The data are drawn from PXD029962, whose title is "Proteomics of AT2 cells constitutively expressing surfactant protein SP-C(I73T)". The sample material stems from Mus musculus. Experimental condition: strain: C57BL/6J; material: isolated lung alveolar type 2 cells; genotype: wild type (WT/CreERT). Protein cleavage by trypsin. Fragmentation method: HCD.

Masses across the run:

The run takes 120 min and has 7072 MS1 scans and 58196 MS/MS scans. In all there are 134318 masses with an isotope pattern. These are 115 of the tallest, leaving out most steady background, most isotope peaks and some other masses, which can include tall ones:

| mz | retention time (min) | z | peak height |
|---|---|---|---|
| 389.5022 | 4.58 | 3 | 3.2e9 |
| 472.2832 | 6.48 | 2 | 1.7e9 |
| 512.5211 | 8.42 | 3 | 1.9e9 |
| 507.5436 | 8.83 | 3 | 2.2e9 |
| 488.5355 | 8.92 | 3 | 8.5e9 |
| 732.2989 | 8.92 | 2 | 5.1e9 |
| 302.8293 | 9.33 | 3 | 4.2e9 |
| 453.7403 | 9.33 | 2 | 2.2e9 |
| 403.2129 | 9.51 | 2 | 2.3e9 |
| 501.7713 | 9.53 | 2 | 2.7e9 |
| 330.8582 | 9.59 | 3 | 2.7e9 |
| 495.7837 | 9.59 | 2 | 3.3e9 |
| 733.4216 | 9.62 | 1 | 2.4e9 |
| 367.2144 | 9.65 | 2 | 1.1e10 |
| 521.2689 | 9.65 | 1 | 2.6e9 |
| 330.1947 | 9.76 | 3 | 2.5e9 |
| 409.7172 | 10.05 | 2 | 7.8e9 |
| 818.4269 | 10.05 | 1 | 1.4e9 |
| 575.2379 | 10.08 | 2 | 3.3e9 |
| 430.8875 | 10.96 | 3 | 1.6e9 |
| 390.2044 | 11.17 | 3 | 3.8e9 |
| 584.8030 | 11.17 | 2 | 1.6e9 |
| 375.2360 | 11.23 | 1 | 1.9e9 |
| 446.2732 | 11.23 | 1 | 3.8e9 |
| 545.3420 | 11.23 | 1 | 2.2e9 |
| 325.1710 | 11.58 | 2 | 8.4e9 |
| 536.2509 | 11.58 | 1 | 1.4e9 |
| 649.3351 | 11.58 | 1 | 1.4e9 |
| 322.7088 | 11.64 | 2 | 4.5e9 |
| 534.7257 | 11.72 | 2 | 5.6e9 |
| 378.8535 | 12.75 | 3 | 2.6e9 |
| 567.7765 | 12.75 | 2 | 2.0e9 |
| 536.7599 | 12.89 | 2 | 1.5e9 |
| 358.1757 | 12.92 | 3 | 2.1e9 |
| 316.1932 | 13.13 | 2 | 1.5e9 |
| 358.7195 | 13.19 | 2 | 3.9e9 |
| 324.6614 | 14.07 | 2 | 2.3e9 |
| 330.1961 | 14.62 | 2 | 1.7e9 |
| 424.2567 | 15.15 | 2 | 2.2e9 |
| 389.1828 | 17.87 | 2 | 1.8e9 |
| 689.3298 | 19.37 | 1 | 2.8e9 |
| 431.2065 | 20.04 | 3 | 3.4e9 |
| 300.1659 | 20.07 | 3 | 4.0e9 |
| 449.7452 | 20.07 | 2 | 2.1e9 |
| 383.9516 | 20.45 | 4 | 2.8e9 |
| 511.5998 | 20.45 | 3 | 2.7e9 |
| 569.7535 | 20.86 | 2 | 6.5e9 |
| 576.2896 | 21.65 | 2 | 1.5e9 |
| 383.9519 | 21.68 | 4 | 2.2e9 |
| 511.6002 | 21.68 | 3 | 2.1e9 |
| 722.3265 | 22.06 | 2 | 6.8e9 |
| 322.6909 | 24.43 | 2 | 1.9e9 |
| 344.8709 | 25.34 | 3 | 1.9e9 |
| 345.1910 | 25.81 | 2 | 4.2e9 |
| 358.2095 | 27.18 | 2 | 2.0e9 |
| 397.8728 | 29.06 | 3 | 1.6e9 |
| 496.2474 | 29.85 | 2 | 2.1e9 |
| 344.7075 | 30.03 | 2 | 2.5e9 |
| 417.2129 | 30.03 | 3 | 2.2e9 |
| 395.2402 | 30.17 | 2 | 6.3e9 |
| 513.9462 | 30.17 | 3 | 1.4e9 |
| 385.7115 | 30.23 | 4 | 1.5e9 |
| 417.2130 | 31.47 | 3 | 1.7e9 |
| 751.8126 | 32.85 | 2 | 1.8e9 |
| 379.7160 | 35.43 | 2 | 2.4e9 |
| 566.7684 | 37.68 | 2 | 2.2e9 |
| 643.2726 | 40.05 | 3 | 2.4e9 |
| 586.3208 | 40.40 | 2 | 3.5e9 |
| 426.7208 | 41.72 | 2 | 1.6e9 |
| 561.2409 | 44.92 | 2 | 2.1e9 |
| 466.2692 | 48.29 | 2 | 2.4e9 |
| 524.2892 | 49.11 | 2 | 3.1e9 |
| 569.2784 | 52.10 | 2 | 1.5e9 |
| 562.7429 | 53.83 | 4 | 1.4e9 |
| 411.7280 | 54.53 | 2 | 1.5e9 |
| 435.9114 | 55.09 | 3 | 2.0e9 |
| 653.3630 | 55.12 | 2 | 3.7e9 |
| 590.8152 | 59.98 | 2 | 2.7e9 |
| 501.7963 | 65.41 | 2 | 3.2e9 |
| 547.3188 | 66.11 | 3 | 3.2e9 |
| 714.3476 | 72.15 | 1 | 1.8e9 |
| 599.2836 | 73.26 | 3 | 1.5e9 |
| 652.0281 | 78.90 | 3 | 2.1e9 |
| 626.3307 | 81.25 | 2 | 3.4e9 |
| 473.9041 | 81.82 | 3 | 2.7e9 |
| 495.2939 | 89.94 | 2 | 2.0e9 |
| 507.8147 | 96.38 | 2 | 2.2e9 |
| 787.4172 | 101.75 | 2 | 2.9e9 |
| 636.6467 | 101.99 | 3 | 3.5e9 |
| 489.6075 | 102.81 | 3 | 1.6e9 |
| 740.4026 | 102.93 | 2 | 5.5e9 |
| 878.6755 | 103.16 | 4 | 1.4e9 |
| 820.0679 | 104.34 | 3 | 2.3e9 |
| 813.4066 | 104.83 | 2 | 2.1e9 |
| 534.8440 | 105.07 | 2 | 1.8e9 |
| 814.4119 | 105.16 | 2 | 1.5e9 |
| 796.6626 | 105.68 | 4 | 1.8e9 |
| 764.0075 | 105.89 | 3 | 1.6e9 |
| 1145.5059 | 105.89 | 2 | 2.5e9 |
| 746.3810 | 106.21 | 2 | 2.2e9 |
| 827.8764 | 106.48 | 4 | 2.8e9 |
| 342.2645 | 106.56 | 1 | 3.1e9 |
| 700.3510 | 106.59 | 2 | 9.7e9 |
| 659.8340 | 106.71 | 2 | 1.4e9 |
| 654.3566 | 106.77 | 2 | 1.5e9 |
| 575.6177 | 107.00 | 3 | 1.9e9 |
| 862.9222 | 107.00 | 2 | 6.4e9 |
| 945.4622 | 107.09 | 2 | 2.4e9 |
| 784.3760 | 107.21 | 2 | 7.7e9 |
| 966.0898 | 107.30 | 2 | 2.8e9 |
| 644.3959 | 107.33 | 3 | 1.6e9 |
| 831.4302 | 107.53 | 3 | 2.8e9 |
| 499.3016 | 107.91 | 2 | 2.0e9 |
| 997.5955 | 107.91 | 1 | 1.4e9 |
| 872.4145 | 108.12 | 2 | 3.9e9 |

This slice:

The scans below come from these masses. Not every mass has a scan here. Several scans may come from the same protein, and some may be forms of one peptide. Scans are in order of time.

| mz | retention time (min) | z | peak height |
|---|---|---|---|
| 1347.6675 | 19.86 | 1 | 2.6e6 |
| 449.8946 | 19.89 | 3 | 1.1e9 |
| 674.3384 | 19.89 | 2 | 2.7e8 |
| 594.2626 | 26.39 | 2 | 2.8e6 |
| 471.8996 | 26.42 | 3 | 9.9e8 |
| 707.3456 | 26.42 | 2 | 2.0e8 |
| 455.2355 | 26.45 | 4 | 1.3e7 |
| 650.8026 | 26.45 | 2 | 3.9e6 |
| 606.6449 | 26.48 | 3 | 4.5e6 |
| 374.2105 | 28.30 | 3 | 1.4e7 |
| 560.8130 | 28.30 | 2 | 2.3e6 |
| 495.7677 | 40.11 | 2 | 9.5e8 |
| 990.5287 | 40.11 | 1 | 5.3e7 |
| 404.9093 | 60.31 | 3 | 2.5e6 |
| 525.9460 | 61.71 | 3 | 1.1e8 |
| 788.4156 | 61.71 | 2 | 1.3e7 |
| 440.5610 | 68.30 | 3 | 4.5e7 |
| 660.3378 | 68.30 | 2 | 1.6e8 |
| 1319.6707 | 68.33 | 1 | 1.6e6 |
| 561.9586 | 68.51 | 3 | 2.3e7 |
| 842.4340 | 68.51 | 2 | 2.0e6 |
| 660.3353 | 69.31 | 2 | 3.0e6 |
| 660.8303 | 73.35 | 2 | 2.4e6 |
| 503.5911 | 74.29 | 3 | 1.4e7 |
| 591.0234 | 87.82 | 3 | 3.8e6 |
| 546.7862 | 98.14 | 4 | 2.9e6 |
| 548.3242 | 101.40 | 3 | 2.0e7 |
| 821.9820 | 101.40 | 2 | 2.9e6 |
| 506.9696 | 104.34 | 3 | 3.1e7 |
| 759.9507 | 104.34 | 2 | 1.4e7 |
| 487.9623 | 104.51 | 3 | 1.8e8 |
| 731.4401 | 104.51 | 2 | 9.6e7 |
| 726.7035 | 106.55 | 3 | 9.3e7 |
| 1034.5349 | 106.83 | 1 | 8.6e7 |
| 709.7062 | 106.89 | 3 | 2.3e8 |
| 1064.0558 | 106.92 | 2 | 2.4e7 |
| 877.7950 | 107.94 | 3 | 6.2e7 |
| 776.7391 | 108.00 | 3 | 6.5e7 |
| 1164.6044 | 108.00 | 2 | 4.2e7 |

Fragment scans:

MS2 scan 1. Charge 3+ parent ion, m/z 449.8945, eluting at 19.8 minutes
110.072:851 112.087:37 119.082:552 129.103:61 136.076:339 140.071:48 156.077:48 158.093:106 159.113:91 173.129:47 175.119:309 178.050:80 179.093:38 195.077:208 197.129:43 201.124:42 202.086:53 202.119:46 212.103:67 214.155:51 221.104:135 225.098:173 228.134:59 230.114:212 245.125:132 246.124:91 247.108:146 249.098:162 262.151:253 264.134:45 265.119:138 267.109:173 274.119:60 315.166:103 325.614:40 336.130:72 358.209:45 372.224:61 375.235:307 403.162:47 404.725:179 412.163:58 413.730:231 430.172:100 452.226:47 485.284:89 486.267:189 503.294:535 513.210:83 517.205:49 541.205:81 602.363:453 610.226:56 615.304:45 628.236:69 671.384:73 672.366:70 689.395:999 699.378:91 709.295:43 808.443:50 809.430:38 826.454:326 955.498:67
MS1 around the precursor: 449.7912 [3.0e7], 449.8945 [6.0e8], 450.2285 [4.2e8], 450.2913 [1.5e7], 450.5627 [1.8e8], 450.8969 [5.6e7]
Identified fragments:
175.119	y1
262.151	y2
375.235	y3
503.294	y4
602.363	y5
689.395	y6
826.454	y7
413.730	y7++
955.498	y8
230.114	b2
158.093	y1-NH3
245.125	y2-NH3
358.209	y3-NH3
485.284	y4-H2O
486.267	y4-NH3
671.384	y6-H2O
672.366	y6-NH3
808.443	y7-H2O
809.430	y7-NH3
404.725	y7-H2O++
615.304	y10-NH3++
212.103	b2-H2O
202.119	a2
173.129	int(IS-CO)
201.124	int(IS)
225.098	int(HS)
228.134	int(VQ)
249.098	int(EH-H2O)
267.109	int(EH)
315.166	int(SVQ)
412.163	int(YEH-H2O)
430.172	int(YEH)
452.226	int(HSVQ)
517.205	int(YEHS)
110.072	imm. H
112.087	imm. R-NH3
136.076	imm. Y
Top candidate: TQYEHSVQISR 0.99
From: SEC14-like 3 (S. cerevisiae) (Sec14l3, Q5SQ27)

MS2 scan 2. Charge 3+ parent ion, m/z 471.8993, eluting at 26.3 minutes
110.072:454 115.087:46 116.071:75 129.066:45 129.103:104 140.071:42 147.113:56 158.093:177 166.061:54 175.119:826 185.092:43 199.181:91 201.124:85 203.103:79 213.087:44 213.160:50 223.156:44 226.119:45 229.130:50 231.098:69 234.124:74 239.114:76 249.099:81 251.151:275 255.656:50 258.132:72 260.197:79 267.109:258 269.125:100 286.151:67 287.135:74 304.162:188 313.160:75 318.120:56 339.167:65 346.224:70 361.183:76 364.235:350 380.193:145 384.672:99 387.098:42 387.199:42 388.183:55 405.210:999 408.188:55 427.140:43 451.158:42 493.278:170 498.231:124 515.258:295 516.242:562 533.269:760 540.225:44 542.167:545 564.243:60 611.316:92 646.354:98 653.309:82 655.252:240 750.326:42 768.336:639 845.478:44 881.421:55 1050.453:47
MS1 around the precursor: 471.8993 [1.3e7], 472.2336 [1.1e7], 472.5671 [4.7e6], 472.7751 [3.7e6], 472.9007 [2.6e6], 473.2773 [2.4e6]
Identified fragments:
175.119	y1
304.162	y2
405.210	y3
533.269	y4
646.354	y5
1050.453	y8
364.235	b3
493.278	b4
653.309	b5
768.336	b6
384.672	b6++
881.421	b7
158.093	y1-NH3
286.151	y2-H2O
287.135	y2-NH3
387.199	y3-H2O
388.183	y3-NH3
515.258	y4-H2O
516.242	y4-NH3
258.132	y4-H2O++
346.224	b3-H2O
750.326	b6-H2O
199.181	a2
203.103	int(TE-CO)
213.087	int(TE-H2O)
223.156	int(LH-CO)
231.098	int(TE)
239.114	int(HE-CO)
249.099	int(HE-H2O)
251.151	int(LH)
267.109	int(HE)
380.193	int(LHE)
427.140	int(HEC(+57.02))
540.225	int(LHEC(+57.02))
542.167	int(HEC(+57.02)D)
110.072	imm. H
Top candidate: ILHEC(+57.02)DLQTER 0.90 / IHLEC(+57.02)DLQTER 0.05
From: SEC14-like 3 (S. cerevisiae) (Sec14l3, Q5SQ27)

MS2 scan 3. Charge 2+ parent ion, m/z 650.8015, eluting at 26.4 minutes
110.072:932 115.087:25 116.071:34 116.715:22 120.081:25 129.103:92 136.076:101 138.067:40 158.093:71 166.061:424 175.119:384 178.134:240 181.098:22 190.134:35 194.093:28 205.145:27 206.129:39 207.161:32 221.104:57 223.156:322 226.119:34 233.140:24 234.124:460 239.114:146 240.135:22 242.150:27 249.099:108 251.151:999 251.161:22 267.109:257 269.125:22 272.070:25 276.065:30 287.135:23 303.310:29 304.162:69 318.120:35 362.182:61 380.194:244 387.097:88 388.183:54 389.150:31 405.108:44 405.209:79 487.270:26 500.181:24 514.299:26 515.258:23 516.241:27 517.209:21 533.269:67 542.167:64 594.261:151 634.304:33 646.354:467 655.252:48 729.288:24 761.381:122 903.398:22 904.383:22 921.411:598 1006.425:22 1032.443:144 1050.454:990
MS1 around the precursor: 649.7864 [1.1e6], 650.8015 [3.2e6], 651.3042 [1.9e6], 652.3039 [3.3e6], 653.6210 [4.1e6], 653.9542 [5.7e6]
Against scan 2, the neutral mass is about 113.09 Da lighter. The two peak together, so the shorter may have broken off the longer in the ion source. The peaks in common include scan 2's y1, y2, y3, y4, y5 and y8. Shifted by that mass: that scan's b3 to 251.151 (b2 here), b4 to 380.194 (b3 here), b6 to 655.252 (b5 here).
Identified fragments:
175.119	y1
304.162	y2
405.209	y3
533.269	y4
646.354	y5
761.381	y6
921.411	y7
1050.454	y8
594.261	y9++
251.151	b2
380.194	b3
655.252	b5
158.093	y1-NH3
287.135	y2-NH3
388.183	y3-NH3
515.258	y4-H2O
516.241	y4-NH3
903.398	y7-H2O
904.383	y7-NH3
1032.443	y8-H2O
233.140	b2-H2O
362.182	b3-H2O
223.156	a2
239.114	int(HE-CO)
242.150	int(LQ)
249.099	int(HE-H2O)
267.109	int(HE)
276.065	int(C(+57.02)D)
387.097	int(EC(+57.02)D-H2O)
389.150	int(C(+57.02)DL)
405.108	int(EC(+57.02)D)
517.209	int(C(+57.02)DLQ)
542.167	int(HEC(+57.02)D)
110.072	imm. H
Top candidate: LHEC(+57.02)DLQTER 0.99
From: SEC14-like 3 (S. cerevisiae) (Sec14l3, Q5SQ27)

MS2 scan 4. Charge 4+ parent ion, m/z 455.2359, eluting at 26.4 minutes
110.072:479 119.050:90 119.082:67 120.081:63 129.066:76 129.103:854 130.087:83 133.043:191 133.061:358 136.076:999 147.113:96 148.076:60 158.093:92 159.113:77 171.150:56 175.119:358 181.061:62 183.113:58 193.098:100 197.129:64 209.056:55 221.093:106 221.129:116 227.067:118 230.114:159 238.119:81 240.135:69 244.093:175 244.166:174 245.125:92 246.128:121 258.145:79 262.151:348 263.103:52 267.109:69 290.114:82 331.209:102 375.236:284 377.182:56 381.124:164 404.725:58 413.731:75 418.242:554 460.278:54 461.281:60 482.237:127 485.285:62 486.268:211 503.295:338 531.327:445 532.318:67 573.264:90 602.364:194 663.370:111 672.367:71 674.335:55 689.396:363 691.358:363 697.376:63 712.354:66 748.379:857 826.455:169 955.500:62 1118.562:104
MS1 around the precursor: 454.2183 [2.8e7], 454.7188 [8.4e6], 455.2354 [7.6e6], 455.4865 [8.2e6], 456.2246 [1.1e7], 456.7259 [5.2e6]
Against scan 1, this peptide measures about 470.25 Da heavier. Recurring here: scan 1's y2, y3, y4, y5, y6, y7, y7++ and y8.
Identified fragments:
175.119	y1
262.151	y2
375.236	y3
503.295	y4
602.364	y5
689.396	y6
826.455	y7
413.731	y7++
955.500	y8
1118.562	y9
674.335	y11++
244.093	b2
377.182	b9+++
158.093	y1-NH3
245.125	y2-NH3
485.285	y4-H2O
486.268	y4-NH3
672.367	y6-NH3
404.725	y7-H2O++
227.067	b2-NH3
230.114	int(TQ)
267.109	int(EH)
110.072	imm. H
136.076	imm. Y
Top candidate: DQVKTQYEHSVQISR 0.99
From: SEC14-like 3 (S. cerevisiae) (Sec14l3, Q5SQ27)
Likely interfering peptide: YGC(+57.02)LSGVR (2+), giving b2 221.093, y3 331.209, b3 381.124, y4 418.242, y5 531.327, y6 691.358, y7 748.379

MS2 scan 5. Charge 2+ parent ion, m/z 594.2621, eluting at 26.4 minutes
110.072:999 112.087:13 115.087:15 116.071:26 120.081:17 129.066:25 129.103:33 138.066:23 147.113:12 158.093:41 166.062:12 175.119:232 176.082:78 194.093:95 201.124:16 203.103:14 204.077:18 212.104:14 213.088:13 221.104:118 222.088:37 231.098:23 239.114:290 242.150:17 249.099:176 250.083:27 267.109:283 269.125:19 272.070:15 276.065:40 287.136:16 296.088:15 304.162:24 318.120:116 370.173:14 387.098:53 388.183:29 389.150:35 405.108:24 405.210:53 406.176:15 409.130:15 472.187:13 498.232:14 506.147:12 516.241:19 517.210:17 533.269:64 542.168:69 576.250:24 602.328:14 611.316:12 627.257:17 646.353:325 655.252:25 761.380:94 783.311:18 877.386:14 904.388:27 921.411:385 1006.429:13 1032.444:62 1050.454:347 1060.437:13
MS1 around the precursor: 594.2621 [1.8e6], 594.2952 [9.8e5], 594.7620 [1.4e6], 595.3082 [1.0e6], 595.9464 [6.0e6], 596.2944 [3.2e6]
Relative to scan 3, the neutral mass is about 113.08 Da lighter. Recurring here: scan 3's y1, y2, y3, y4, y5, y6, y7 and y8. Shifted by that mass: that scan's b3 to 267.109 (b2 here), b5 to 542.168 (b4 here).
Identified fragments:
175.119	y1
304.162	y2
405.210	y3
533.269	y4
646.353	y5
761.380	y6
921.411	y7
1050.454	y8
267.109	b2
542.168	b4
655.252	b5
783.311	b6
158.093	y1-NH3
287.136	y2-NH3
388.183	y3-NH3
516.241	y4-NH3
904.388	y7-NH3
1032.444	y8-H2O
249.099	b2-H2O
409.130	b3-H2O
239.114	a2
627.257	a5
203.103	int(TE-CO)
213.088	int(TE-H2O)
231.098	int(TE)
242.150	int(LQ)
276.065	int(C(+57.02)D)
387.098	int(EC(+57.02)D-H2O)
389.150	int(C(+57.02)DL)
405.108	int(EC(+57.02)D)
517.210	int(C(+57.02)DLQ)
110.072	imm. H
112.087	imm. R-NH3
Top candidate: HEC(+57.02)DLQTER 0.99
From: SEC14-like 3 (S. cerevisiae) (Sec14l3, Q5SQ27)

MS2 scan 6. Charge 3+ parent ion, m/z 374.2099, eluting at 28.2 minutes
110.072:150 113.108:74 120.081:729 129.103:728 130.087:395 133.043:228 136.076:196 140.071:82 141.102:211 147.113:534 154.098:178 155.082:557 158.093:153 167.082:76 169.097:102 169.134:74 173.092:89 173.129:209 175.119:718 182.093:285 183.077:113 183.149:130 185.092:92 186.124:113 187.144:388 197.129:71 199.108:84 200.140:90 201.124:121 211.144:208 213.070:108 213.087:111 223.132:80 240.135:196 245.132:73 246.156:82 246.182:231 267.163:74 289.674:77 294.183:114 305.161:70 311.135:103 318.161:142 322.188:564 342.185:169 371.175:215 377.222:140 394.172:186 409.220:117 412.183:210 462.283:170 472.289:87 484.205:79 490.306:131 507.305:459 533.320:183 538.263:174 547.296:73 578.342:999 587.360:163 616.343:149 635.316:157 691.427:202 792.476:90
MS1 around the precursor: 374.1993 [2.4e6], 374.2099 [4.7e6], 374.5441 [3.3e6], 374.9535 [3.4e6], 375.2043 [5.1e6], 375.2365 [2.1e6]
Identified fragments:
175.119	y1
322.188	y2
507.305	y3
578.342	y4
289.674	y4++
691.427	y5
792.476	y6
158.093	y1-NH3
305.161	y2-NH3
182.093	b2-H2O
183.077	b2-NH3
311.135	b3-H2O
412.183	b4-H2O
120.081	imm. F
Top candidate: QAETLAK(+57.02)FR 0.90
From: SEC14-like 3 (S. cerevisiae) (Sec14l3, Q5SQ27)

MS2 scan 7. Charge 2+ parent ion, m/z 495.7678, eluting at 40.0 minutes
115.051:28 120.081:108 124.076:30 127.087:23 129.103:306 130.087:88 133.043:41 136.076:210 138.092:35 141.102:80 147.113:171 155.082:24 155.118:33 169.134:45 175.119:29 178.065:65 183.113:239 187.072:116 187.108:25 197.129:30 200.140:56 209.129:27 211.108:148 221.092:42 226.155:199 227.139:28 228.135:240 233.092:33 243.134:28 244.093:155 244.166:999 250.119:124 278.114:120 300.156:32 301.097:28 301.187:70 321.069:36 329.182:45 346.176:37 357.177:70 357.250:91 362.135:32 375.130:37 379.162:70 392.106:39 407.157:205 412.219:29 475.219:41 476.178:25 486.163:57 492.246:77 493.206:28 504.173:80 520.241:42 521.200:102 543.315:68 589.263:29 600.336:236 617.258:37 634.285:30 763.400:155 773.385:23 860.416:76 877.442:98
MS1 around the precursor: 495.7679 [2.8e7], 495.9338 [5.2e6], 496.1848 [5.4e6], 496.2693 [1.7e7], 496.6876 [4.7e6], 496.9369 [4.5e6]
Identified fragments:
147.113	y1
244.166	y2
357.250	y3
543.315	y5
600.336	y6
763.400	y7
877.442	y8
228.135	b2
634.285	b6
129.103	y1-H2O
130.087	y1-NH3
226.155	y2-H2O
227.139	y2-NH3
860.416	y8-NH3
211.108	b2-NH3
617.258	b6-NH3
200.140	a2
115.051	int(GG)
187.072	int(GE)
221.092	int(YG)
243.134	int(EI)
244.093	int(GGE)
250.119	int(NY-CO)
278.114	int(NY)
300.156	int(GEI)
357.177	int(GGEI)
407.157	int(YGGE)
136.076	imm. Y
Top candidate: INYGGEIPK 0.99
From: SEC14-like 3 (S. cerevisiae) (Sec14l3, Q5SQ27)

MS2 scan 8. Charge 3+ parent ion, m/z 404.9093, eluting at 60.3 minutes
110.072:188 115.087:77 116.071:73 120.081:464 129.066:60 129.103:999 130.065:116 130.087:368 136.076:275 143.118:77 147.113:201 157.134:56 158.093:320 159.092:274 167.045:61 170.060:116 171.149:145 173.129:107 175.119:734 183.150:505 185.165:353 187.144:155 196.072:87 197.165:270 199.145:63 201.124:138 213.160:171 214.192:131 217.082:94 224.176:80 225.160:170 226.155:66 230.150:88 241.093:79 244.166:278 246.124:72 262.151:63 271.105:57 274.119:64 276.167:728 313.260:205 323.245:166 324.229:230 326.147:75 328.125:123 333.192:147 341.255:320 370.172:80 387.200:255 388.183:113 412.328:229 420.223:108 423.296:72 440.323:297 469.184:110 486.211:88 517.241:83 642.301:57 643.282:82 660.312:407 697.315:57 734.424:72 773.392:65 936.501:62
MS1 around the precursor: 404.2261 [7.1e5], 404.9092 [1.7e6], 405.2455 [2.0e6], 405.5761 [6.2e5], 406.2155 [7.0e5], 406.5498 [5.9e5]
Identified fragments:
147.113	y1
333.192	y2
420.223	y3
660.312	y6
773.392	y7
387.200	y7++
341.255	b3
440.323	b4
129.103	y1-H2O
130.087	y1-NH3
517.241	y4-NH3
642.301	y6-H2O
643.282	y6-NH3
224.176	b2-H2O
225.160	b2-NH3
323.245	b3-H2O
324.229	b3-NH3
423.296	b4-NH3
214.192	a2
313.260	a3
412.328	a4
241.093	int(GS(-18.01)N)
271.105	int(S(-18.01)NS)
328.125	int(GS(-18.01)NS)
159.092	imm. W
Top candidate: KIVVLGS(-18.01)NSWK 0.85
From: SEC14-like 3 (S. cerevisiae) (Sec14l3, Q5SQ27)

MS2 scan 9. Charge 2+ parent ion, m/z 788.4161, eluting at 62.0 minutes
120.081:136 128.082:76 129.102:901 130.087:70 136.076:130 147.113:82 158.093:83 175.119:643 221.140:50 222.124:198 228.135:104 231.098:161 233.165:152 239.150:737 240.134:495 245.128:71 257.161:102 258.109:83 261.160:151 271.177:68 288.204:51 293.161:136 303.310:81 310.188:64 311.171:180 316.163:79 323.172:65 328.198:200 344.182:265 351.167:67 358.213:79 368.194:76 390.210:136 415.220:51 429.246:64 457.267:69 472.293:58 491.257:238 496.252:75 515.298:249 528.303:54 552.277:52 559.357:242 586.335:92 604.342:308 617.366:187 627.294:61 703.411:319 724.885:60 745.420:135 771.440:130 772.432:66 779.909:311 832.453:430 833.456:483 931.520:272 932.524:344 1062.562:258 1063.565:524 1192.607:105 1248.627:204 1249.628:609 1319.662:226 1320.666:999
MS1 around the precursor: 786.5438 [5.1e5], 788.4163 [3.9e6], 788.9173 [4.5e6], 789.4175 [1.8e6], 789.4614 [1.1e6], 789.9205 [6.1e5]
Identified fragments:
175.119	y1
390.210	y3
491.257	y4
604.342	y5
703.411	y6
832.453	y7
931.520	y8
1062.562	y9
1248.627	y11
1319.662	y12
257.161	b2
328.198	b3
158.093	y1-NH3
586.335	y5-H2O
239.150	b2-H2O
240.134	b2-NH3
310.188	b3-H2O
311.171	b3-NH3
368.194	b4-NH3
496.252	b5-H2O
627.294	b6-H2O
258.109	int(AGE)
Top candidate: QKAGEMVEVLTSQR 0.99
From: SEC14-like 3 (S. cerevisiae) (Sec14l3, Q5SQ27)

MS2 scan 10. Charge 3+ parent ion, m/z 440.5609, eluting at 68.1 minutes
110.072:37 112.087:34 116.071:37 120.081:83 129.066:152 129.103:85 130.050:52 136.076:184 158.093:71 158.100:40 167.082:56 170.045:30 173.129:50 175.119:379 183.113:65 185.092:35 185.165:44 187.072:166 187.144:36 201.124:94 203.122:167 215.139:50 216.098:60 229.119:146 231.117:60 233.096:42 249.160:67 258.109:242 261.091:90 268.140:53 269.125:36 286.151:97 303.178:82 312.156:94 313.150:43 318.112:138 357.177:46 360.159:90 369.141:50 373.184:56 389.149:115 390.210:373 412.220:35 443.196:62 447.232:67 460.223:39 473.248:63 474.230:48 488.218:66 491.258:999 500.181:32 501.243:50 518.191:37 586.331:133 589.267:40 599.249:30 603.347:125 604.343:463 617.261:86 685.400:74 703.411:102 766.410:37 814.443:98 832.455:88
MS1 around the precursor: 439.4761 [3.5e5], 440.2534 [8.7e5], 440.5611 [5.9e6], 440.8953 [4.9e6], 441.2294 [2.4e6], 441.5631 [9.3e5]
Against scan 9, the neutral mass is about 256.16 Da lighter. Shared peaks include that scan's y1, y3, y4, y5, y6 and y7.
Identified fragments:
175.119	y1
303.178	y2
390.210	y3
491.258	y4
604.343	y5
703.411	y6
832.455	y7
129.066	b2
258.109	b3
389.149	b4
488.218	b5
617.261	b6
158.093	y1-NH3
286.151	y2-NH3
373.184	y3-NH3
473.248	y4-H2O
474.230	y4-NH3
586.331	y5-H2O
685.400	y6-H2O
814.443	y7-H2O
599.249	b6-H2O
460.223	a5
589.267	a6
187.072	int(GE)
187.144	int(LT-CO)
201.124	int(VE-CO)
203.122	int(MV-CO)
215.139	int(LT)
216.098	int(SQ)
229.119	int(VE)
231.117	int(MV)
233.096	int(EM-CO)
261.091	int(EM)
318.112	int(GEM)
360.159	int(EMV)
112.087	imm. R-NH3
Top candidate: AGEMVEVLTSQR 0.99
From: SEC14-like 3 (S. cerevisiae) (Sec14l3, Q5SQ27)

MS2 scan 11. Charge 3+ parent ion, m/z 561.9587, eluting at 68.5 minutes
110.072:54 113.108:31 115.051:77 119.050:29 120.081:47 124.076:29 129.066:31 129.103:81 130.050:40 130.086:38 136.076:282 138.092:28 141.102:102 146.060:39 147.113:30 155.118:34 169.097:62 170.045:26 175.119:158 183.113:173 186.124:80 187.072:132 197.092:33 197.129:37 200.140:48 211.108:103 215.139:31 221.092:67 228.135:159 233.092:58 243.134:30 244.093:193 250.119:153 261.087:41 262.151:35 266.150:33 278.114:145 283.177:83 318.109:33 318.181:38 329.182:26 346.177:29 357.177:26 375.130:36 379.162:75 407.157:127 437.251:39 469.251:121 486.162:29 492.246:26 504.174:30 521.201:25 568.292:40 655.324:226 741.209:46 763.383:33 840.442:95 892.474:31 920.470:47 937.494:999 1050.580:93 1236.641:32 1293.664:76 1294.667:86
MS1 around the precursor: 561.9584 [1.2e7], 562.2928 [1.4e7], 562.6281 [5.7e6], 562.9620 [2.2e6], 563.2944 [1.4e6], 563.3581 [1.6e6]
Compared with scan 7, the neutral mass is about 693.33 Da heavier. Shared peaks include that scan's b2. Moved by the same mass: scan 7's y1 to 840.442 (y6 here), y2 to 937.494 (y7 here), y3 to 1050.580 (y8 here), y5 to 1236.641 (y10 here), y6 to 1293.664 (y11 here).
Identified fragments:
175.119	y1
437.251	y3
568.292	y4
655.324	y5
840.442	y6
937.494	y7
469.251	y7++
1050.580	y8
1236.641	y10
1293.664	y11
228.135	b2
920.470	y7-NH3
211.108	b2-NH3
200.140	a2
115.051	int(GG)
187.072	int(GE)
215.139	int(EI-CO)
221.092	int(YG)
243.134	int(EI)
244.093	int(GGE)
250.119	int(NY-CO)
278.114	int(NY)
283.177	int(PK(+57.02))
357.177	int(GGEI)
407.157	int(YGGE)
763.383	int(PK(+57.02)SMYV)
136.076	imm. Y
1294.667	y11 M+1
Top candidate: INYGGEIPK(+57.02)SMYVR 0.90
From: SEC14-like 3 (S. cerevisiae) (Sec14l3, Q5SQ27)

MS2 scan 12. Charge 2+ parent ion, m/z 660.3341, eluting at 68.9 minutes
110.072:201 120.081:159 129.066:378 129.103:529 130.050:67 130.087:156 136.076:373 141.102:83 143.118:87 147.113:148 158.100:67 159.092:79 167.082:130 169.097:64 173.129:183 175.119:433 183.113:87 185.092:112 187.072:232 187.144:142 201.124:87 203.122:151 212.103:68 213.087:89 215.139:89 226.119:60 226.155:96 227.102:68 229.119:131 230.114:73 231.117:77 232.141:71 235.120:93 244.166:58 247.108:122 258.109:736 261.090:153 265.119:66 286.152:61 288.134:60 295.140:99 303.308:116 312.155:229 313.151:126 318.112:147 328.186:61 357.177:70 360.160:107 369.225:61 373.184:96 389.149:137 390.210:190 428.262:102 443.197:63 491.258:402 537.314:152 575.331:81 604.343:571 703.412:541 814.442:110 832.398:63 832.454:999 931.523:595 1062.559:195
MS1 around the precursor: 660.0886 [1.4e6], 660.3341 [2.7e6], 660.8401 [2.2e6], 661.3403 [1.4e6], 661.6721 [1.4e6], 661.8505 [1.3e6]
The same neutral mass as scan 10, at another charge. The peaks in common include that scan's b3, b4, y1, y3, y4, y5, y6 and y7.
Identified fragments:
175.119	y1
390.210	y3
491.258	y4
604.343	y5
703.412	y6
832.454	y7
931.523	y8
1062.559	y9
129.066	b2
258.109	b3
389.149	b4
286.152	y2-NH3
373.184	y3-NH3
814.442	y7-H2O
230.114	a3
187.072	int(GE)
187.144	int(LT-CO)
201.124	int(VE-CO)
203.122	int(MV-CO)
215.139	int(LT)
229.119	int(VE)
231.117	int(MV)
261.090	int(EM)
318.112	int(GEM)
328.186	int(VEV)
360.160	int(EMV)
Top candidate: AGEMVEVLTSQR 0.99
From: SEC14-like 3 (S. cerevisiae) (Sec14l3, Q5SQ27)

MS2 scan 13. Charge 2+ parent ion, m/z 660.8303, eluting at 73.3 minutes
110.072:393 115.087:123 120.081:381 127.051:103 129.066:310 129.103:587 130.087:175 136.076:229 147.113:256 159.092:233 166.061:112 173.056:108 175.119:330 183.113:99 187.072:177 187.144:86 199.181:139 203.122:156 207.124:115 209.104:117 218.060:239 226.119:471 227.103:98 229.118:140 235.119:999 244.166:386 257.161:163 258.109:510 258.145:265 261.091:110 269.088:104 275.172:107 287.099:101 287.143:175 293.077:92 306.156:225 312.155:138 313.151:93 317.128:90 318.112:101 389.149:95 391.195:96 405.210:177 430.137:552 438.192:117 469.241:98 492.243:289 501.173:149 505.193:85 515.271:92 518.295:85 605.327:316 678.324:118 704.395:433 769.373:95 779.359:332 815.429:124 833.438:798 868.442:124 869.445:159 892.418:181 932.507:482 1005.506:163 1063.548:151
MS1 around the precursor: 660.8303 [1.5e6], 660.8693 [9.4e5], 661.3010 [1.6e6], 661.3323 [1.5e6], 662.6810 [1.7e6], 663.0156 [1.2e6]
Relative to scan 10, the neutral mass is about 0.99 Da heavier. Recurring here: that scan's b2, b3, b4 and y1. Shifted by that mass: scan 10's y3 to 391.195, y4 to 492.243, y5 to 605.327, y6 to 704.395, y7 to 833.438.
Identified fragments:
175.119	y1
391.195	y3
492.243	y4
605.327	y5
704.395	y6
833.438	y7
932.507	y8
1063.548	y9
129.066	b2
258.109	b3
389.149	b4
815.429	y7-H2O
318.112	int(GEM)
Top candidate: AGEMVEVLTSQ(+0.98)R 0.98
From: SEC14-like 3 (S. cerevisiae) (Sec14l3, Q5SQ27)

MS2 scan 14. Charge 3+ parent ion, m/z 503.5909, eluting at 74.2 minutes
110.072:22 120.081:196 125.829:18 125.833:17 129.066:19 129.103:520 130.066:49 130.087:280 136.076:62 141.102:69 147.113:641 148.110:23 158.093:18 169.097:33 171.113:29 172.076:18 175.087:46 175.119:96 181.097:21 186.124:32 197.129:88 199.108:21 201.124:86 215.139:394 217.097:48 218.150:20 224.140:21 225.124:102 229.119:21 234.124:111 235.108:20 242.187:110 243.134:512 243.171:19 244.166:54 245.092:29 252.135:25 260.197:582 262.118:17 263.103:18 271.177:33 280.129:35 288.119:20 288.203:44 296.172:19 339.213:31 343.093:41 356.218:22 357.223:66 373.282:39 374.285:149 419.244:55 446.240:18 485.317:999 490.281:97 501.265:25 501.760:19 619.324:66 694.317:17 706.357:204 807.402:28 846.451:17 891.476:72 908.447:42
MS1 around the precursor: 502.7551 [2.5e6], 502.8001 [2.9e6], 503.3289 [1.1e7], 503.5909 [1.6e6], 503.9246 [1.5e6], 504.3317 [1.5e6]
Identified fragments:
175.119	y1
288.203	y2
419.244	y3
490.281	y4
619.324	y5
706.357	y6
891.476	y7
446.240	y7++
262.118	b2
158.093	y1-NH3
271.177	y2-NH3
501.265	y8-H2O++
501.760	y8-NH3++
245.092	b2-NH3
234.124	a2
120.081	imm. F
Top candidate: NFDLQK(+57.02)SEAMLR 0.75
From: SEC14-like 3 (S. cerevisiae) (Sec14l3, Q5SQ27), if the peptide is right

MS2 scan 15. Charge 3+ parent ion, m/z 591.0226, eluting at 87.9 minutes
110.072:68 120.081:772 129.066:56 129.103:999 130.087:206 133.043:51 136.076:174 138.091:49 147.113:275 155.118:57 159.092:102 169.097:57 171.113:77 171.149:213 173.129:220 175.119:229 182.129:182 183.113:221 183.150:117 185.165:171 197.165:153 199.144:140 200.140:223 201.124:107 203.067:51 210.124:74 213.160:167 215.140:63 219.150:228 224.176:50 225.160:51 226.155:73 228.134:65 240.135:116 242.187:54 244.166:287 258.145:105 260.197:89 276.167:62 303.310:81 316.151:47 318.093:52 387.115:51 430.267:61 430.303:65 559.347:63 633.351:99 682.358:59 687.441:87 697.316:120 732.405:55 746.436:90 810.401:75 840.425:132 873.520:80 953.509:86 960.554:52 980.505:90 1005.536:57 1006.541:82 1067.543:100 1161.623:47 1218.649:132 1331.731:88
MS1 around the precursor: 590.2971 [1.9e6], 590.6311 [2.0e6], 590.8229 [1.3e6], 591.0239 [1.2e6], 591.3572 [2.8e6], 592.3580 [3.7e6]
Relative to scan 8, the neutral mass is about 558.34 Da heavier. Shared peaks include scan 8's y1. Shifted by that mass: scan 8's y6 to 1218.649 (y11 here), y7 to 1331.731 (y12 here).
Identified fragments:
147.113	y1
260.197	y2
430.303	y4
559.347	y5
687.441	y6
873.520	y7
960.554	y8
1161.623	y10
1218.649	y11
1331.731	y12
242.187	b2
129.103	y1-H2O
130.087	y1-NH3
224.176	b2-H2O
225.160	b2-NH3
159.092	imm. W
Top candidate: KIVVLGSNSWKEGLLK 0.99
From: SEC14-like 3 (S. cerevisiae) (Sec14l3, Q5SQ27)

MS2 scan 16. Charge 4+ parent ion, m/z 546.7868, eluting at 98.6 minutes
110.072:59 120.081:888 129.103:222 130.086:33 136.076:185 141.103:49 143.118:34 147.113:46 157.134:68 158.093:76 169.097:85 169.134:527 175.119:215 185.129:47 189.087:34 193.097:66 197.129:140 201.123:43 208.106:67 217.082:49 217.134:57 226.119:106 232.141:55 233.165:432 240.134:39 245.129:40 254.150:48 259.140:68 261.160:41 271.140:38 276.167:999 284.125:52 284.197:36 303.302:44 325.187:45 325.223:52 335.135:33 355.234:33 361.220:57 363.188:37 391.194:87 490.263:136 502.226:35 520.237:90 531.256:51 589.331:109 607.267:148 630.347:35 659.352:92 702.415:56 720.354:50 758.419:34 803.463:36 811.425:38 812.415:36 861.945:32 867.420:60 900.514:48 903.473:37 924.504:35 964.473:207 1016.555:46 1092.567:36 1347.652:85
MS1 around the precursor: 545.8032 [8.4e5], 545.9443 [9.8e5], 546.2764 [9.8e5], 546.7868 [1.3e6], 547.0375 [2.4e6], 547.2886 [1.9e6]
Identified fragments:
175.119	y1
276.167	y2
391.194	y3
520.237	y4
607.267	y5
720.354	y6
867.420	y7
964.473	y8
261.160	b2
659.352	b11++
158.093	y1-NH3
259.140	y2-NH3
502.226	y4-H2O
233.165	a2
1092.567	parent++
169.134	int(PV-CO)
189.087	int(SE-CO)
197.129	int(PV)
201.123	int(LS)
217.082	int(SE)
217.134	int(FP-CO)
245.129	int(FP)
254.150	int(PVG)
335.135	int(GYN)
531.256	int(PVGYN)
120.081	imm. F
136.076	imm. Y
Top candidate: LFPVGYNLMK(+57.02)PFLSEDTR 0.25 / (+57.02)-LFPVGYNLMKPFLSEDTR 0.20 / LFPVGYNLM(+57.02)KPFLSEDTR 0.15
From: SEC14-like 3 (S. cerevisiae) (Sec14l3, Q5SQ27), if the peptide is right

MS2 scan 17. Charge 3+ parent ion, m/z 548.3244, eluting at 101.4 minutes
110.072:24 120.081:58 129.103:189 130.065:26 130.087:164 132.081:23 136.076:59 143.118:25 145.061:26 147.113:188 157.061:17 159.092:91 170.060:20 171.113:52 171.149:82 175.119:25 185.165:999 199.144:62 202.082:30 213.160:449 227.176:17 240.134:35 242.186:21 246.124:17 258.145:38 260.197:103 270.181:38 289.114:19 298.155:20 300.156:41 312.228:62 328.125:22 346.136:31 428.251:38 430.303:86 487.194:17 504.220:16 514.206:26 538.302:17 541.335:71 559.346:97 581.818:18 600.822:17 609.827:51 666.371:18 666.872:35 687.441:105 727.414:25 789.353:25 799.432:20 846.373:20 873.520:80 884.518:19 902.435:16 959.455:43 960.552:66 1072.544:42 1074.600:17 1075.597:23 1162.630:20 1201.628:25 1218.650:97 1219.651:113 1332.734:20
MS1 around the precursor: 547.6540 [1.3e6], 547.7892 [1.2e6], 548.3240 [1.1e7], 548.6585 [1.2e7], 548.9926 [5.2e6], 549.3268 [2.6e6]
Relative to scan 15, this peptide measures about 128.09 Da lighter. Recurring here: scan 15's y1, y2, y4, y5, y6, y7, y8 and y11.
Identified fragments:
147.113	y1
260.197	y2
430.303	y4
559.346	y5
687.441	y6
873.520	y7
960.552	y8
1074.600	y9
1218.650	y11
609.827	y11++
666.371	y12++
213.160	b2
312.228	b3
129.103	y1-H2O
130.087	y1-NH3
242.186	y2-H2O
541.335	y5-H2O
1201.628	y11-NH3
600.822	y11-H2O++
185.165	a2
143.118	int(LG-CO)
145.061	int(GS)
171.113	int(LG)
171.149	int(VV-CO)
199.144	int(VV)
202.082	int(SN)
227.176	int(LL)
240.134	int(KE-H2O)
258.145	int(KE)
270.181	int(VLG)
289.114	int(SNS)
300.156	int(EGL)
346.136	int(GSNS)
428.251	int(KEGL)
159.092	imm. W
1075.597	y9 M+1
1219.651	y11 M+1
Top candidate: IVVLGSNSWKEGLLK 0.99
From: SEC14-like 3 (S. cerevisiae) (Sec14l3, Q5SQ27)

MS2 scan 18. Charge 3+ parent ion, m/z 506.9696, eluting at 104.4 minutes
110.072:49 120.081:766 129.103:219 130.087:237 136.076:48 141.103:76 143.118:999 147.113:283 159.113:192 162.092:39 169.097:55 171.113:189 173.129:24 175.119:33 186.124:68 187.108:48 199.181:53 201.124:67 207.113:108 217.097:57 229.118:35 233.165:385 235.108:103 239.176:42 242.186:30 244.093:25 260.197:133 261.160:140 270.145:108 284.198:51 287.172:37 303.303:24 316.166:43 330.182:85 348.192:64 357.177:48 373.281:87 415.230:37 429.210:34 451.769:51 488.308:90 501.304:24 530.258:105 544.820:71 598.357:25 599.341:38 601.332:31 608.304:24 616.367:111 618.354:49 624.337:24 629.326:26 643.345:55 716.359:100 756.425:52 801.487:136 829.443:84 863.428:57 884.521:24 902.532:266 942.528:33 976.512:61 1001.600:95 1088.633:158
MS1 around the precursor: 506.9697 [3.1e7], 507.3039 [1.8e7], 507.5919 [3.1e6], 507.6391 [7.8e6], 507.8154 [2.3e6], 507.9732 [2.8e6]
Identified fragments:
147.113	y1
260.197	y2
373.281	y3
488.308	y4
616.367	y5
801.487	y6
902.532	y7
451.769	y7++
1001.600	y8
501.304	y8++
1088.633	y9
544.820	y9++
618.354	y10++
171.113	b2
284.198	b3
129.103	y1-H2O
130.087	y1-NH3
242.186	y2-H2O
598.357	y5-H2O
599.341	y5-NH3
884.521	y7-H2O
143.118	a2
159.113	int(SV-CO)
169.097	int(SV-H2O)
173.129	int(VT-CO)
187.108	int(SV)
201.124	int(VT)
207.113	int(FS-CO)
217.097	int(FS-H2O)
229.118	int(DL)
233.165	int(LF-CO)
235.108	int(FS)
244.093	int(QD)
261.160	int(LF)
287.172	int(TK(+57.02))
330.182	int(LFS-H2O)
348.192	int(LFS)
357.177	int(QDL)
415.230	int(TK(+57.02)Q)
429.210	int(K(+57.02)QD)
530.258	int(TK(+57.02)QD)
120.081	imm. F
Top candidate: GLLFSVTK(+57.02)QDLLK 0.90
From: SEC14-like 3 (S. cerevisiae) (Sec14l3, Q5SQ27)

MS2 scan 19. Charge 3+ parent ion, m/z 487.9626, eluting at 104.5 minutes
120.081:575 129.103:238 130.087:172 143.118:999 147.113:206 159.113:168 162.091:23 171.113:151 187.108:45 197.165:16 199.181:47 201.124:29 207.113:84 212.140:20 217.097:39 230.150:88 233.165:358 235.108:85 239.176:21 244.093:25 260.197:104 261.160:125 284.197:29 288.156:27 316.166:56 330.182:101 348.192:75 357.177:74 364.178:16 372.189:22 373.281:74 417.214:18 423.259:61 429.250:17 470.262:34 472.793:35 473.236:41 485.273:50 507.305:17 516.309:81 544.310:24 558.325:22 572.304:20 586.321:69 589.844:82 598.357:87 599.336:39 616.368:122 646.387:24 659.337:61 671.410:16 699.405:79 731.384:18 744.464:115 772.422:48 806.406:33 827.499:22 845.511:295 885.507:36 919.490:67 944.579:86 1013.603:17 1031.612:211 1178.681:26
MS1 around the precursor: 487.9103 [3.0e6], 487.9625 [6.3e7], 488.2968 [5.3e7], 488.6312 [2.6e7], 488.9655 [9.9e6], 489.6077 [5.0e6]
Compared with scan 18, the neutral mass is about 57.02 Da lighter. The peaks in common include that scan's b2, b3, y1, y2, y3 and y5. Shifted by that mass, divided by the ion's charge: scan 18's y6 to 744.464, y7 to 845.511, y7++ to 423.259, y8 to 944.579, y8++ to 472.793.
Identified fragments:
147.113	y1
260.197	y2
373.281	y3
616.368	y5
744.464	y6
845.511	y7
423.259	y7++
944.579	y8
472.793	y8++
1031.612	y9
516.309	y9++
1178.681	y10
589.844	y10++
646.387	y11++
171.113	b2
284.197	b3
129.103	y1-H2O
130.087	y1-NH3
598.357	y5-H2O
599.336	y5-NH3
827.499	y7-H2O
1013.603	y9-H2O
507.305	y9-H2O++
143.118	a2
159.113	int(SV-CO)
187.108	int(SV)
201.124	int(VT)
207.113	int(FS-CO)
212.140	int(TK-H2O)
217.097	int(FS-H2O)
230.150	int(TK)
233.165	int(LF-CO)
235.108	int(FS)
244.093	int(QD)
261.160	int(LF)
288.156	int(SVT)
330.182	int(LFS-H2O)
348.192	int(LFS)
357.177	int(QDL)
372.189	int(KQD)
470.262	int(QDLL)
473.236	int(TKQD)
485.273	int(KQDL)
120.081	imm. F
Top candidate: GLLFSVTKQDLLK 0.99
From: SEC14-like 3 (S. cerevisiae) (Sec14l3, Q5SQ27)

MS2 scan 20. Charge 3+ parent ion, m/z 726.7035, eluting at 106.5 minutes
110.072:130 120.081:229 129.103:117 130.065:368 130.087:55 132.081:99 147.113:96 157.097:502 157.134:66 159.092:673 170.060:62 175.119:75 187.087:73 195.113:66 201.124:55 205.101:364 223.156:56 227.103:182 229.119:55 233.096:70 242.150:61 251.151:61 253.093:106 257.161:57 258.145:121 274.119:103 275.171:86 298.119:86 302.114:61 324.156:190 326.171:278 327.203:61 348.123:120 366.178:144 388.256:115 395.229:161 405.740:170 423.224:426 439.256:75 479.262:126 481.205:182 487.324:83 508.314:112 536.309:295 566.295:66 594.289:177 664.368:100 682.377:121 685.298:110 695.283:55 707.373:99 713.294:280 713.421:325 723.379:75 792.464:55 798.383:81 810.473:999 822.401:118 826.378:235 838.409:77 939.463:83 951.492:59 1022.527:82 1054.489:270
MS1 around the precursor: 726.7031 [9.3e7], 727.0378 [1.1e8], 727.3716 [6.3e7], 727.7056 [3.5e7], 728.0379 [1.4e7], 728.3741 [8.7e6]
Identified fragments:
147.113	y1
275.171	y2
388.256	y3
487.324	y4
713.421	y6
810.473	y7
405.740	y7++
233.096	b2
348.123	b3
713.294	b6
826.378	b7
939.463	b8
1054.489	b9
129.103	y1-H2O
130.087	y1-NH3
257.161	y2-H2O
258.145	y2-NH3
792.464	y7-H2O
695.283	b6-H2O
205.101	a2
685.298	a6
798.383	a7
195.113	int(PP)
201.124	int(DI-CO)
223.156	int(HI-CO)
227.103	int(PE)
229.119	int(DI)
242.150	int(IQ)
251.151	int(HI)
253.093	int(DH)
274.119	int(DW-CO)
302.114	int(DW)
324.156	int(PPE)
326.171	int(PEV)
366.178	int(IDH)
423.224	int(PPEV)
439.256	int(PEVI)
479.262	int(IDHI)
481.205	int(DIDH)
536.309	int(PPEVI)
664.368	int(PPEVIQ)
110.072	imm. H
159.092	imm. W
Top candidate: TMDIDHILDWQPPEVIQK 0.99
From: SEC14-like 3 (S. cerevisiae) (Sec14l3, Q5SQ27)

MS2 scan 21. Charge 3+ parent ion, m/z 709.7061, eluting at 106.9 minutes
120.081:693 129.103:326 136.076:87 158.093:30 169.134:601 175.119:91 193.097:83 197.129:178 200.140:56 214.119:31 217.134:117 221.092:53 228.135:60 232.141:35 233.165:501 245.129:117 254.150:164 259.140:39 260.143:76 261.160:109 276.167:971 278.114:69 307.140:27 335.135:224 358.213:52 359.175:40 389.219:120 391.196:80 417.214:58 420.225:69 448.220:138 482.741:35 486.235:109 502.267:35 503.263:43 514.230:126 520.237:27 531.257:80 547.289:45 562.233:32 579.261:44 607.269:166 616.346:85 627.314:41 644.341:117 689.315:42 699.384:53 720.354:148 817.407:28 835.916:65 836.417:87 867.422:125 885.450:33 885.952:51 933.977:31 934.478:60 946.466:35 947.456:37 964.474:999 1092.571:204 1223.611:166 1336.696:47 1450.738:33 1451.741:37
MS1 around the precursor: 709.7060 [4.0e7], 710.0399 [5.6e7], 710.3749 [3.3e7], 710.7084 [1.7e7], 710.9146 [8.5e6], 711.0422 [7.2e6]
Identified fragments:
175.119	y1
276.167	y2
391.196	y3
520.237	y4
607.269	y5
720.354	y6
867.422	y7
964.474	y8
482.741	y8++
1092.571	y9
1223.611	y10
1336.696	y11
1450.738	y12
835.916	y14++
885.450	y15++
933.977	y16++
261.160	b2
358.213	b3
158.093	y1-NH3
259.140	y2-NH3
946.466	y8-H2O
947.456	y8-NH3
233.165	a2
169.134	int(PV-CO)
193.097	int(GY-CO)
197.129	int(PV)
200.140	int(NL-CO)
217.134	int(FP-CO)
221.092	int(GY)
228.135	int(NL)
245.129	int(FP)
254.150	int(PVG)
260.143	int(MK)
278.114	int(YN)
335.135	int(GYN)
359.175	int(NLM)
417.214	int(PVGY)
448.220	int(GYNL)
531.257	int(PVGYN)
644.341	int(PVGYNL)
689.315	int(PFLSED)
120.081	imm. F
136.076	imm. Y
836.417	y14++ M+1
885.952	y15++ M+1
934.478	y16++ M+1
1451.741	y12 M+1
Top candidate: LFPVGYNLMKPFLSEDTR 0.99
From: SEC14-like 3 (S. cerevisiae) (Sec14l3, Q5SQ27)

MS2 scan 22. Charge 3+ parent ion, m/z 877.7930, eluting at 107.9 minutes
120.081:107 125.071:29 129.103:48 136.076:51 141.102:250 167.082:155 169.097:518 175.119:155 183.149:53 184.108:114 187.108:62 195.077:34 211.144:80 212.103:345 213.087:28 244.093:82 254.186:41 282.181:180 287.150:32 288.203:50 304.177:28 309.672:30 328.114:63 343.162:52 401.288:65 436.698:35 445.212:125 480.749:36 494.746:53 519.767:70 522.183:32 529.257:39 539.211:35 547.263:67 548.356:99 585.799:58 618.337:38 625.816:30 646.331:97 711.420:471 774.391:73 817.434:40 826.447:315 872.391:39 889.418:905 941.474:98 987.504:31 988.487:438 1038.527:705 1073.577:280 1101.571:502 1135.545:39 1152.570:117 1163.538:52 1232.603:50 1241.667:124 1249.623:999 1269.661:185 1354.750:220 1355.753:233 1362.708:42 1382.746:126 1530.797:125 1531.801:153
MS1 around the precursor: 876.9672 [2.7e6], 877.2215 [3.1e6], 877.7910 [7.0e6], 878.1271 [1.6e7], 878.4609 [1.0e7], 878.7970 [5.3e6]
Identified fragments:
175.119	y1
288.203	y2
401.288	y3
548.356	y4
711.420	y5
826.447	y6
941.474	y7
1038.527	y8
519.767	y8++
1152.570	y9
1249.623	y10
1362.708	y11
1530.797	y13
304.177	b2
547.263	b4
646.331	b5
774.391	b6
889.418	b7
445.212	b7++
988.487	b8
494.746	b8++
1101.571	b9
1269.661	b11
1382.746	b12
1135.545	y9-NH3
1232.603	y10-NH3
287.150	b2-NH3
529.257	b4-H2O
872.391	b7-NH3
436.698	b7-NH3++
618.337	a5
1073.577	a9
1241.667	a11
1354.750	a12
141.102	int(PA-CO)
169.097	int(PA)
183.149	int(LP-CO)
184.108	int(PN-CO)
211.144	int(LP)
212.103	int(PN)
213.087	int(PD)
244.093	int(EN)
282.181	int(LPA)
328.114	int(PDD)
343.162	int(ENV)
539.211	int(PNPDD)
120.081	imm. F
136.076	imm. Y
1355.753	a12 M+1
1531.801	y13 M+1
Top candidate: FRENVQDVLPALPNPDDYFLLR 0.99
From: SEC14-like 3 (S. cerevisiae) (Sec14l3, Q5SQ27)

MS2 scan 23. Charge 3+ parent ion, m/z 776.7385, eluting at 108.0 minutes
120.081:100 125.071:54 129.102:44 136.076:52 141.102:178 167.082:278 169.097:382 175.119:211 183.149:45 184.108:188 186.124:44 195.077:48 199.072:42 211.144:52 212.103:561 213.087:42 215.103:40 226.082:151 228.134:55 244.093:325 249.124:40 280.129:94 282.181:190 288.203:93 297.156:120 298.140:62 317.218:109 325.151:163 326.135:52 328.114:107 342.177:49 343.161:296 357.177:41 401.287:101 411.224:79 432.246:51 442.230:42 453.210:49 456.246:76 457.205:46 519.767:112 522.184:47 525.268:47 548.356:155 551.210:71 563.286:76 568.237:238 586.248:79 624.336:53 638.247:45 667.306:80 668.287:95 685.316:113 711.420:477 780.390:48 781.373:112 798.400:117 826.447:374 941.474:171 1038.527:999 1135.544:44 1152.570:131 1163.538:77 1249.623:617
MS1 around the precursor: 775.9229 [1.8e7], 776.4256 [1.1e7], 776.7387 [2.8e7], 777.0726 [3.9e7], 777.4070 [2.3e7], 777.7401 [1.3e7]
Against scan 22, this peptide measures about 303.16 Da lighter. Recurring here: scan 22's y4, y5, y6, y7, y8, y8++, y9 and y10. Shifted by that mass: scan 22's b4 to 244.093 (b2 here), b5 to 343.161 (b3 here), b7 to 586.248 (b5 here), b8 to 685.316 (b6 here), b9 to 798.400 (b7 here).
Identified fragments:
175.119	y1
288.203	y2
401.287	y3
548.356	y4
711.420	y5
826.447	y6
941.474	y7
1038.527	y8
519.767	y8++
1152.570	y9
1249.623	y10
244.093	b2
343.161	b3
586.248	b5
685.316	b6
798.400	b7
1135.544	y9-NH3
226.082	b2-H2O
325.151	b3-H2O
326.135	b3-NH3
453.210	b4-H2O
568.237	b5-H2O
667.306	b6-H2O
668.287	b6-NH3
780.390	b7-H2O
781.373	b7-NH3
141.102	int(PA-CO)
169.097	int(PA)
183.149	int(LP-CO)
184.108	int(PN-CO)
211.144	int(LP)
212.103	int(PN)
213.087	int(PD)
215.103	int(DV)
228.134	int(VQ)
282.181	int(LPA)
328.114	int(PDD)
342.177	int(NVQ)
442.230	int(VQDV)
456.246	int(QDVL)
457.205	int(NVQD)
638.247	int(PDDYF)
120.081	imm. F
136.076	imm. Y
Top candidate: ENVQDVLPALPNPDDYFLLR 0.99
From: SEC14-like 3 (S. cerevisiae) (Sec14l3, Q5SQ27)

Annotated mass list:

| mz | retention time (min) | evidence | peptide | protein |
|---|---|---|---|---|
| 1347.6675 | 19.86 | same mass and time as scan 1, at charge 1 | TQYEHSVQISR | Sec14l3 |
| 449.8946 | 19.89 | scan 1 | TQYEHSVQISR | Sec14l3 |
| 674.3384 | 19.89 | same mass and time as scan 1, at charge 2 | TQYEHSVQISR | Sec14l3 |
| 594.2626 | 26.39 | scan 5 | HEC(+57.02)DLQTER | Sec14l3 |
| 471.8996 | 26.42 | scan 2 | ILHEC(+57.02)DLQTER | Sec14l3 |
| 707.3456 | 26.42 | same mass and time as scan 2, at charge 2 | ILHEC(+57.02)DLQTER | Sec14l3 |
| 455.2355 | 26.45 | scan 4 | DQVKTQYEHSVQISR | Sec14l3 |
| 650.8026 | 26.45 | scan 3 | LHEC(+57.02)DLQTER | Sec14l3 |
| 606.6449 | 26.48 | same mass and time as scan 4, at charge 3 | DQVKTQYEHSVQISR | Sec14l3 |
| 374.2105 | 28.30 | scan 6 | QAETLAK(+57.02)FR | Sec14l3 |
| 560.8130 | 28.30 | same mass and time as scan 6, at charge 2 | QAETLAK(+57.02)FR | Sec14l3 |
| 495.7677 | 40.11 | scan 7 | INYGGEIPK | Sec14l3 |
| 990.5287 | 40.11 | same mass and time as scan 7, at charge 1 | INYGGEIPK | Sec14l3 |
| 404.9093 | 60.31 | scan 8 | KIVVLGS(-18.01)NSWK | Sec14l3 |
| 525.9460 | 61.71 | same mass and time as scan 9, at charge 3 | QKAGEMVEVLTSQR | Sec14l3 |
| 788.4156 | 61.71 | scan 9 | QKAGEMVEVLTSQR | Sec14l3 |
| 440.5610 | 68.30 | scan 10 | AGEMVEVLTSQR | Sec14l3 |
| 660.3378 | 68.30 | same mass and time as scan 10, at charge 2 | AGEMVEVLTSQR | Sec14l3 |
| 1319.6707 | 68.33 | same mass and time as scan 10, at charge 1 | AGEMVEVLTSQR | Sec14l3 |
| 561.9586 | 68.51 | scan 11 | INYGGEIPK(+57.02)SMYVR | Sec14l3 |
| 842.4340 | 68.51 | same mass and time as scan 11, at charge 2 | INYGGEIPK(+57.02)SMYVR | Sec14l3 |
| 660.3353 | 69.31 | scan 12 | AGEMVEVLTSQR | Sec14l3 |
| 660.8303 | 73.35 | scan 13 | AGEMVEVLTSQ(+0.98)R | Sec14l3 |
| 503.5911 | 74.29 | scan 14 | NFDLQK(+57.02)SEAMLR (uncertain) | Sec14l3, if the peptide is right |
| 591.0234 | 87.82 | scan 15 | KIVVLGSNSWKEGLLK | Sec14l3 |
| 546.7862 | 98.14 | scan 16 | LFPVGYNLMK(+57.02)PFLSEDTR (only a guess) | Sec14l3, if the peptide is right |
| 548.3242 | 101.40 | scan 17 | IVVLGSNSWKEGLLK | Sec14l3 |
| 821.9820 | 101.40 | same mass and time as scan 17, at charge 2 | IVVLGSNSWKEGLLK | Sec14l3 |
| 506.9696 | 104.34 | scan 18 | GLLFSVTK(+57.02)QDLLK | Sec14l3 |
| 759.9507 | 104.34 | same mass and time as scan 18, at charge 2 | GLLFSVTK(+57.02)QDLLK | Sec14l3 |
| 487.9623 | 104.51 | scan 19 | GLLFSVTKQDLLK | Sec14l3 |
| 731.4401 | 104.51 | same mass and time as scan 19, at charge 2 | GLLFSVTKQDLLK | Sec14l3 |
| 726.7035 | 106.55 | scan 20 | TMDIDHILDWQPPEVIQK | Sec14l3 |
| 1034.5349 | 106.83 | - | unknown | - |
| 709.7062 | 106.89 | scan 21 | LFPVGYNLMKPFLSEDTR | Sec14l3 |
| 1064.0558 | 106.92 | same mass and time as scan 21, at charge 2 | LFPVGYNLMKPFLSEDTR | Sec14l3 |
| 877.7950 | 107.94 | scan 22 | FRENVQDVLPALPNPDDYFLLR | Sec14l3 |
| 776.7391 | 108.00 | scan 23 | ENVQDVLPALPNPDDYFLLR | Sec14l3 |
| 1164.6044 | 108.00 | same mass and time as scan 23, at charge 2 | ENVQDVLPALPNPDDYFLLR | Sec14l3 |

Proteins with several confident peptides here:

- Scans 1, 2, 3, 4, 5, 6, 7, 8, 9, 10, 11, 12, 13, 15, 17, 18, 19, 20, 21, 22 and 23: 18 peptides of SEC14-like 3 (S. cerevisiae) (Sec14l3, Q5SQ27). These scans cover residues 12-40, 65-82, 110-122, 131-141, 197-214, 216-231, 259-287 and 329-342 of its 401 residues. Scans 14 and 16 may belong here too.